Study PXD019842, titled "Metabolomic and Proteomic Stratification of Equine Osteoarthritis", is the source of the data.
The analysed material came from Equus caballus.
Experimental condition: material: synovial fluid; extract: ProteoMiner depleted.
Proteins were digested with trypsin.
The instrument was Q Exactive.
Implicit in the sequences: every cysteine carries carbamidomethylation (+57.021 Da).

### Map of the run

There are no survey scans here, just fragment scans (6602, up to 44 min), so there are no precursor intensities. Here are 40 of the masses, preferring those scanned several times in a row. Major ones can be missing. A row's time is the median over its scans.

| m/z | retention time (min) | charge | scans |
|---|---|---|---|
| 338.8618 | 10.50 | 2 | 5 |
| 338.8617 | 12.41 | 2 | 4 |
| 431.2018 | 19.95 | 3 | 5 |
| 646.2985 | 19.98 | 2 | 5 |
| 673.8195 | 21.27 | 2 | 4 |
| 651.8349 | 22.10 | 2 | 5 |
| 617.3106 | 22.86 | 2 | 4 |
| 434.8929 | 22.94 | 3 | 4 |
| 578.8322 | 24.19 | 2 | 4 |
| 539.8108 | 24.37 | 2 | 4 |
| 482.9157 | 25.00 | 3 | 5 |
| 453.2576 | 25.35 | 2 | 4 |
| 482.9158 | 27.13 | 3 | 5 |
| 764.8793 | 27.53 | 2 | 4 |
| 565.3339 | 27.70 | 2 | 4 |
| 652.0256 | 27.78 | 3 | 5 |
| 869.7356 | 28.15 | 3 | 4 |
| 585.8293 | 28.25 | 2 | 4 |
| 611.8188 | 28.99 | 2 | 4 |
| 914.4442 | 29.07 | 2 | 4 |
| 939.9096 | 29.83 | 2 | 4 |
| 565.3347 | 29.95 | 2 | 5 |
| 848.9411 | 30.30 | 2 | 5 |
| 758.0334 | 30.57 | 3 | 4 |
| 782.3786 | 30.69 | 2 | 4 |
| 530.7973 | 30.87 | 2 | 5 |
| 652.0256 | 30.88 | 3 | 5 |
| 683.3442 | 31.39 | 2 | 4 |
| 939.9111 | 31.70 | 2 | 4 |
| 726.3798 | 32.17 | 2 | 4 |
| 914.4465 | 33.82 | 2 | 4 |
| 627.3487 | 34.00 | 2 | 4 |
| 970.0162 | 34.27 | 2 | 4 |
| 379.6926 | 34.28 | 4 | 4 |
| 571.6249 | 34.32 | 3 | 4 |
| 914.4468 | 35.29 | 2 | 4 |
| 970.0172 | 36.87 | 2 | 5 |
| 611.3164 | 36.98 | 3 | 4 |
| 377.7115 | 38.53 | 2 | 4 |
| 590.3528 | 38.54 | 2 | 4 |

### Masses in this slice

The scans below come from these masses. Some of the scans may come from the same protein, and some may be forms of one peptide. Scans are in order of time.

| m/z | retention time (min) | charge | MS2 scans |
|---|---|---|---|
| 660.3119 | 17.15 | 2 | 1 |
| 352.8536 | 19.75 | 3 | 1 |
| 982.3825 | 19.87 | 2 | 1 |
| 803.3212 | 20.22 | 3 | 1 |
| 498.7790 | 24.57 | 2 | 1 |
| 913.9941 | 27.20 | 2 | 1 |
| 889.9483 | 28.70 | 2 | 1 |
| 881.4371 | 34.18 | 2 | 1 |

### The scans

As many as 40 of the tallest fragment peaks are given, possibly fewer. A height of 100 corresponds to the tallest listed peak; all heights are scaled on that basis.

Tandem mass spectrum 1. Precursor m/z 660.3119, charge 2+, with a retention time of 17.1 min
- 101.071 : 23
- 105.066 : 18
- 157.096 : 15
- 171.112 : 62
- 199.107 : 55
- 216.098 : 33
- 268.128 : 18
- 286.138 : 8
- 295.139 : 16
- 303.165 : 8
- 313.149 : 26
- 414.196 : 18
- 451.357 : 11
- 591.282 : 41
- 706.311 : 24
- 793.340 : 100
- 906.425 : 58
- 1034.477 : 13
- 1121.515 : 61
Annotation: {"591.282": "y(5)", "706.311": "y(6) +D", "793.340": "y(7) +S", "906.425": "y(8) +L", "1034.477": "y(9) +Q", "1121.515": "y(10) +S", "199.107": "b(2) +TP", "286.138": "b(3) +S", "414.196": "b(4) +Q", "268.128": "b(3)-H2O", "171.112": "a(2)", "216.098": "SQ internal", "295.139": "PSQ-H2O internal", "313.149": "PSQ internal", "101.071": "imm. Q"}
Interpretation: TPSQLSDNSSRQ
Confidence: 99%

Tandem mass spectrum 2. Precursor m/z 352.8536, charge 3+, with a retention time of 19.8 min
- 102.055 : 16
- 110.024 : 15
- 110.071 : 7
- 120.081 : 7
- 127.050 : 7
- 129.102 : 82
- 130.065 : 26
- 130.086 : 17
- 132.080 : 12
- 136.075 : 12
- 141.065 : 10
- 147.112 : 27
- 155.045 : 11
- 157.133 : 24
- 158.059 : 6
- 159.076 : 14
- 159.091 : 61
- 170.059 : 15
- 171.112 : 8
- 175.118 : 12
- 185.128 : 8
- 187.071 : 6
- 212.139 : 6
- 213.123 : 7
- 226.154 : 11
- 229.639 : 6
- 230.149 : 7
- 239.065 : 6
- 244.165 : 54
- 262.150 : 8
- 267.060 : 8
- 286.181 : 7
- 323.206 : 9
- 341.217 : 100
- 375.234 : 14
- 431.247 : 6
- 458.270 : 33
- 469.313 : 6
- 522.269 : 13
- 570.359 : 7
Annotation: {"147.112": "y(1) +K", "244.165": "y(2) +P", "341.217": "y(3) +P", "171.112": "y(3)²⁺", "469.313": "y(4) +K", "570.359": "y(5) +T", "129.102": "y(1)-H2O", "130.086": "y(1)-NH3", "226.154": "y(2)-H2O", "323.206": "y(3)-H2O", "155.045": "b(2)-NH3", "159.076": "GE-CO internal", "187.071": "GE internal", "212.139": "TK-H2O internal", "230.149": "TK internal", "102.055": "imm. E", "159.091": "imm. W"}
Interpretation: NGEWTKPPK
Confidence: 99%

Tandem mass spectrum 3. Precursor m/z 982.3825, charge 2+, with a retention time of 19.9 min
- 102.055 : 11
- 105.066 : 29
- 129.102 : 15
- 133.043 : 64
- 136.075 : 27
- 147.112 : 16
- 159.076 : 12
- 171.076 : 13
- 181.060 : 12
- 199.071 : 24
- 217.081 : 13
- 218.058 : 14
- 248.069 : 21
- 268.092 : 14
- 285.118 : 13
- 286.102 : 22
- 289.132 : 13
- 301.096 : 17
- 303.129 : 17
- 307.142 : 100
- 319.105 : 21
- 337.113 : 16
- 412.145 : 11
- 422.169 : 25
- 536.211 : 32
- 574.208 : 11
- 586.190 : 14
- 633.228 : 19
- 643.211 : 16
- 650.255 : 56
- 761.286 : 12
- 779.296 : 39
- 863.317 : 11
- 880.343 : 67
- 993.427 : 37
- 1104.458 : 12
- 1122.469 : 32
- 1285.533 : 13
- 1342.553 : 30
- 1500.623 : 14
Annotation: {"147.112": "y(1) +K", "307.142": "y(2) +C", "422.169": "y(3) +D", "536.211": "y(4) +N", "650.255": "y(5) +N", "779.296": "y(6) +E", "880.343": "y(7) +T", "993.427": "y(8) +L", "1122.469": "y(9) +E", "1285.533": "y(10) +Y", "1342.553": "y(11) +G", "1500.623": "y(13) +GT", "217.081": "b(2) +ES", "129.102": "y(1)-H2O", "289.132": "y(2)-H2O", "633.228": "y(5)-NH3", "761.286": "y(6)-H2O", "863.317": "y(7)-NH3", "1104.458": "y(9)-H2O", "199.071": "b(2)-H2O", "286.102": "b(3)-H2O", "102.055": "a(1)", "159.076": "GT internal", "218.058": "CG internal", "248.069": "SC internal", "301.096": "CGT-H2O internal", "319.105": "CGT internal", "133.043": "imm. C(cam)", "136.075": "imm. Y"}
Interpretation: ESSCGTGYELTENNDCK
Confidence: 99%

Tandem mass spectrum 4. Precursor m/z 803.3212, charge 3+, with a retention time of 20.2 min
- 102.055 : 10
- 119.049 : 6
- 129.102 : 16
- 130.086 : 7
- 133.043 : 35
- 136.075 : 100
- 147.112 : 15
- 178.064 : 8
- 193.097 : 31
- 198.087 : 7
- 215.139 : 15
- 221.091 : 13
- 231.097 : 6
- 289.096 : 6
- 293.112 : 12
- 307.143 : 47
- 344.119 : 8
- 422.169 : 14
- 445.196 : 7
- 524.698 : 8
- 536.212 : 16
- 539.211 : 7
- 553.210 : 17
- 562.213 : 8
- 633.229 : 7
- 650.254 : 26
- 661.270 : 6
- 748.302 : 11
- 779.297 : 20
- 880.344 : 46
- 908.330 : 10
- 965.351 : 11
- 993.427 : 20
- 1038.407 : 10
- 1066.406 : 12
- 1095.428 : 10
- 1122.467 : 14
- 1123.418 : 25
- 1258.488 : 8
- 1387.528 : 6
Compared with scan 3, the neutral mass is about 444.19 Da heavier. Shared peaks include scan 3's y(2), y(3), y(4), y(5), y(6), y(7), y(8) and y(9). Shifted by that mass: scan 3's b(2) to 661.270 (b(5) here).
Annotation: {"147.112": "y(1) +K", "307.143": "y(2) +C", "422.169": "y(3) +D", "536.212": "y(4) +N", "650.254": "y(5) +N", "779.297": "y(6) +E", "880.344": "y(7) +T", "993.427": "y(8) +L", "1122.467": "y(9) +E", "289.096": "b(2) +CQ", "445.196": "b(3) +R", "661.270": "b(5) +ES", "748.302": "b(6) +S", "908.330": "b(7) +C", "965.351": "b(8) +G", "1066.406": "b(9) +T", "1123.418": "b(10) +G", "562.213": "b(10)²⁺", "129.102": "y(1)-H2O", "130.086": "y(1)-NH3", "633.229": "y(5)-NH3", "524.698": "b(9)-H2O²⁺", "553.210": "b(10)-H2O²⁺", "133.043": "a(1)", "1038.407": "a(9)", "1095.428": "a(10)", "193.097": "GY-CO internal", "215.139": "LT internal", "221.091": "GY internal", "231.097": "TE internal", "293.112": "YE internal", "344.119": "NND internal", "102.055": "imm. E", "136.075": "imm. Y"}
Interpretation: CQRESSCGTGYELTENNDCK
Confidence: 99%

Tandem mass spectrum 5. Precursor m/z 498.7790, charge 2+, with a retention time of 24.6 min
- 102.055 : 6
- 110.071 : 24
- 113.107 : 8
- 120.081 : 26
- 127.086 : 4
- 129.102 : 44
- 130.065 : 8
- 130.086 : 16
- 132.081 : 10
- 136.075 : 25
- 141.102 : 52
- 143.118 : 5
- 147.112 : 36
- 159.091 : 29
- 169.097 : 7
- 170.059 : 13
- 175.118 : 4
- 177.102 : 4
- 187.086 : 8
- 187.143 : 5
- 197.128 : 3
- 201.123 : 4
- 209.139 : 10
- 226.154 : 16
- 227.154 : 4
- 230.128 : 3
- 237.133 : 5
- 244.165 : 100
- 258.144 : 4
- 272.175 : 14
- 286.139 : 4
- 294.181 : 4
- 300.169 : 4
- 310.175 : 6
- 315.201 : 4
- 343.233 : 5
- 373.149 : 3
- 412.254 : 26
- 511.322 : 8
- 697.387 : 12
Annotation: {"147.112": "y(1) +K", "244.165": "y(2) +P", "315.201": "y(3) +A", "412.254": "y(4) +P", "511.322": "y(5) +V", "697.387": "y(7) +AD", "300.169": "b(2) +IW", "129.102": "y(1)-H2O", "130.086": "y(1)-NH3", "226.154": "y(2)-H2O", "272.175": "a(2)", "141.102": "PA-CO internal", "169.097": "PA internal", "197.128": "VP internal", "286.139": "ADV internal", "373.149": "WAD internal", "159.091": "imm. W"}
Interpretation: IWADVPAPK
Confidence: 98%

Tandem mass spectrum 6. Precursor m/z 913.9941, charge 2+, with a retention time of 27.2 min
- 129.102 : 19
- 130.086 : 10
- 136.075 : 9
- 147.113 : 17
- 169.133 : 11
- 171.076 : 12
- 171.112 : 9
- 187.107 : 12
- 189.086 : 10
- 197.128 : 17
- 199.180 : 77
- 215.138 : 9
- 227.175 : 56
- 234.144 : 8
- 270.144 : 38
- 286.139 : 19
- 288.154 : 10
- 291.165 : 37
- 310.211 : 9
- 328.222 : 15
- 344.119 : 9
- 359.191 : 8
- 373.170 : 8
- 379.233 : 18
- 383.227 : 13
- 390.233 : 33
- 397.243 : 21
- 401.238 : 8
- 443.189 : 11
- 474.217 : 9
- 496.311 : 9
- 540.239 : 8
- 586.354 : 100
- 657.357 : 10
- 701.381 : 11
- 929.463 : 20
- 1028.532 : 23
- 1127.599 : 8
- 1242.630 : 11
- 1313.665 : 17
Annotation: {"147.113": "y(1) +K", "234.144": "y(2) +S", "291.165": "y(3) +G", "390.233": "y(4) +V", "586.354": "y(6) +PV", "701.381": "y(7) +D", "929.463": "y(9) +NN", "1028.532": "y(10) +V", "1127.599": "y(11) +V", "1242.630": "y(12) +D", "1313.665": "y(13) +A", "227.175": "b(2) +LI", "328.222": "b(3) +T", "129.102": "y(1)-H2O", "130.086": "y(1)-NH3", "310.211": "b(3)-H2O", "397.243": "b(4)-H2O", "496.311": "b(5)-H2O", "199.180": "a(2)", "169.133": "PV-CO internal", "171.076": "TS-H2O internal", "171.112": "VA internal", "187.107": "SV internal", "189.086": "TS internal", "197.128": "PV internal", "215.138": "IT internal", "270.144": "TSV-H2O internal", "286.139": "VAD internal", "288.154": "TSV internal", "344.119": "NND internal", "359.191": "TSVA internal", "373.170": "SVAD internal", "401.238": "ITSV internal", "443.189": "VNND internal"}
Interpretation: LITSVADVVNNDPVVGSK
Confidence: 99%

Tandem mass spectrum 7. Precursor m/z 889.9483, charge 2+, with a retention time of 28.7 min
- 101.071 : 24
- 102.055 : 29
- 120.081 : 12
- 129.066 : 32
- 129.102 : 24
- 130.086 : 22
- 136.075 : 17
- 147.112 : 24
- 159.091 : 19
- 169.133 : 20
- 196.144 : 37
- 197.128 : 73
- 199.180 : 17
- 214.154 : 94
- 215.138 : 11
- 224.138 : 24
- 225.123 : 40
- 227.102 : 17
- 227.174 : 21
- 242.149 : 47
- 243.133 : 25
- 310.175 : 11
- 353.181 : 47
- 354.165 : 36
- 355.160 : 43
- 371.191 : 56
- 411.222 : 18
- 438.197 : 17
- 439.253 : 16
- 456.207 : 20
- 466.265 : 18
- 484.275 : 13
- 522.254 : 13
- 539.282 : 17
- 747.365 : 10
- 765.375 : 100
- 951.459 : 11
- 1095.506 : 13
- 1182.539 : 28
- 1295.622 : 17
Annotation: {"147.112": "y(1) +K", "310.175": "y(2) +Y", "411.222": "y(3) +T", "539.282": "y(4) +Q", "765.375": "y(6) +PE", "951.459": "y(7) +W", "1095.506": "y(9) +GS", "1182.539": "y(10) +S", "1295.622": "y(11) +L", "242.149": "b(2) +QI", "371.191": "b(3) +E", "484.275": "b(4) +I", "129.102": "y(1)-H2O", "130.086": "y(1)-NH3", "522.254": "y(4)-NH3", "747.365": "y(6)-H2O", "224.138": "b(2)-H2O", "225.123": "b(2)-NH3", "353.181": "b(3)-H2O", "354.165": "b(3)-NH3", "466.265": "b(4)-H2O", "101.071": "a(1)", "214.154": "a(2)", "199.180": "IL-CO internal", "215.138": "IE-CO internal", "227.102": "PE internal", "227.174": "IL internal", "243.133": "IE internal", "355.160": "PEQ internal", "456.207": "PEQT internal", "102.055": "imm. E", "136.075": "imm. Y", "159.091": "imm. W"}
Interpretation: QIEILSGSWPEQTYK
Confidence: 99%

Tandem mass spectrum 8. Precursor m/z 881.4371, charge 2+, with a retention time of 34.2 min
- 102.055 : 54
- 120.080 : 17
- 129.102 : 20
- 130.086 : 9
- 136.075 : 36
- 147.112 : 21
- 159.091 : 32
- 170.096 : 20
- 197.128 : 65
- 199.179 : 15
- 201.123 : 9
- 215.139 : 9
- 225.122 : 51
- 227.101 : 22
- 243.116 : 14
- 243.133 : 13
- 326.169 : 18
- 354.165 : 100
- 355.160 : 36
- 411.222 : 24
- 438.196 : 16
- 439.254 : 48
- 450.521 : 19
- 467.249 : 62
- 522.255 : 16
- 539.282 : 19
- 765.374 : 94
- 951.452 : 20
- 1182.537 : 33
Against scan 7, the neutral mass is about 17.02 Da lighter. Shared peaks include scan 7's y(1), y(3), y(4), y(6), y(7) and y(10). Moved by the same mass: scan 7's b(2) to 225.122, b(3) to 354.165, b(4) to 467.249.
Annotation: {"147.112": "y(1) +K", "411.222": "y(3) +TY", "539.282": "y(4) +Q", "765.374": "y(6) +PE", "951.452": "y(7) +W", "1182.537": "y(10) +SGS", "225.122": "b(2) +[Gln->pyro-Glu]-QI", "354.165": "b(3) +E", "467.249": "b(4) +I", "129.102": "y(1)-H2O", "130.086": "y(1)-NH3", "522.255": "y(4)-NH3", "197.128": "a(2)", "326.169": "a(3)", "439.254": "a(4)", "201.123": "LS internal", "215.139": "IE-CO internal", "227.101": "PE internal", "243.133": "IE internal", "355.160": "PEQ internal", "102.055": "imm. E", "136.075": "imm. Y", "159.091": "imm. W"}
Interpretation: [Gln->pyro-Glu]-QIEILSGSWPEQTYK
Confidence: 99%

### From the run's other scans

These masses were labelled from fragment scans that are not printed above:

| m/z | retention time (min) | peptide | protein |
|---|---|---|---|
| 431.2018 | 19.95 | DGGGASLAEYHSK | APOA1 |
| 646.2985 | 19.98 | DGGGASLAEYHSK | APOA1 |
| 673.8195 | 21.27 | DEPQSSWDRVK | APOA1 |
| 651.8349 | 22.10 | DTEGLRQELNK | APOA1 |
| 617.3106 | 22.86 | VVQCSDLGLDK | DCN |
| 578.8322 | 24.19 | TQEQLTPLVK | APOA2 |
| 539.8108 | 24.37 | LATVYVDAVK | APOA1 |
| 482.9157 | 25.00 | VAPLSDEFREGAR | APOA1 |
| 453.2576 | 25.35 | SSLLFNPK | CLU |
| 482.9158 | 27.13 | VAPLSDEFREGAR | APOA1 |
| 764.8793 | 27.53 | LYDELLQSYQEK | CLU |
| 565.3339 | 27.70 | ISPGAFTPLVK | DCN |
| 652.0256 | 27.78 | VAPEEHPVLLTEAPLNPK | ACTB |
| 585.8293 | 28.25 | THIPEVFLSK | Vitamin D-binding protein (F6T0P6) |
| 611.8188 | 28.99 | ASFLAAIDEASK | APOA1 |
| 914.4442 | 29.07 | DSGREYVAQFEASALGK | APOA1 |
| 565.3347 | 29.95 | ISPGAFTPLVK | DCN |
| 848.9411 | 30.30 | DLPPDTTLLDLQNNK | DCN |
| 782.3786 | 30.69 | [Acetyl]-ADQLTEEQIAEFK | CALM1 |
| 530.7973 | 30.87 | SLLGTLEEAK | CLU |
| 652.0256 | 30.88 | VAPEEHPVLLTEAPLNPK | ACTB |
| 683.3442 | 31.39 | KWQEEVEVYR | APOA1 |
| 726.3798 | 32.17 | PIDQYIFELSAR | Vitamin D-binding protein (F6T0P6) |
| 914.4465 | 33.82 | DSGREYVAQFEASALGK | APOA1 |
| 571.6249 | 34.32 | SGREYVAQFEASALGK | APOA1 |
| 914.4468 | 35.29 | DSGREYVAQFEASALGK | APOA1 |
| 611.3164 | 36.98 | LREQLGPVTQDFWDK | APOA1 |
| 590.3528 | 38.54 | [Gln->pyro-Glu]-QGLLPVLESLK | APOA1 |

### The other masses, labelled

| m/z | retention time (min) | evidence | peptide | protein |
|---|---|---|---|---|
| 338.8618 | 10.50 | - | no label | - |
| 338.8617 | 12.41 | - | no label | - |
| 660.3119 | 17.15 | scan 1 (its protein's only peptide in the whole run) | TPSQLSDNSSRQ | VPS26B (rests on one peptide) |
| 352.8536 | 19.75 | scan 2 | NGEWTKPPK | CFH |
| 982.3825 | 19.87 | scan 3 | ESSCGTGYELTENNDCK | FBLN1 |
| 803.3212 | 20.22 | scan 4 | CQRESSCGTGYELTENNDCK | FBLN1 |
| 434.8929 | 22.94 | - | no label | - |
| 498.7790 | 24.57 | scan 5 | IWADVPAPK | ALDH7A1 |
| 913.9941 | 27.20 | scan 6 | LITSVADVVNNDPVVGSK | PYGL |
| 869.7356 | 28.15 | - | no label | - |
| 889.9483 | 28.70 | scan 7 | QIEILSGSWPEQTYK | CFH |
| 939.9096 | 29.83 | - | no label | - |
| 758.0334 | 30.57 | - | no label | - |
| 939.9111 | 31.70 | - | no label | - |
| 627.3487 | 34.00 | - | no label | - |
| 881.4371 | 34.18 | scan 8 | [Gln->pyro-Glu]-QIEILSGSWPEQTYK | CFH |
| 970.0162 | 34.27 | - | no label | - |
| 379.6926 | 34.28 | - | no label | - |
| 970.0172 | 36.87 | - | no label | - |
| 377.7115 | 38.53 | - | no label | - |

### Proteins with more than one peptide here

- Scans 2, 7 and 8: 2 peptides of Complement factor H (CFH, F7E3H8). These scans cover residues 37-51 and 1109-1117 of its 1192 residues.
- Scans 3 and 4: 2 peptides of Fibulin-1 (FBLN1, A0A3Q2GXX5). These scans cover residues 244-263 of its 705 residues.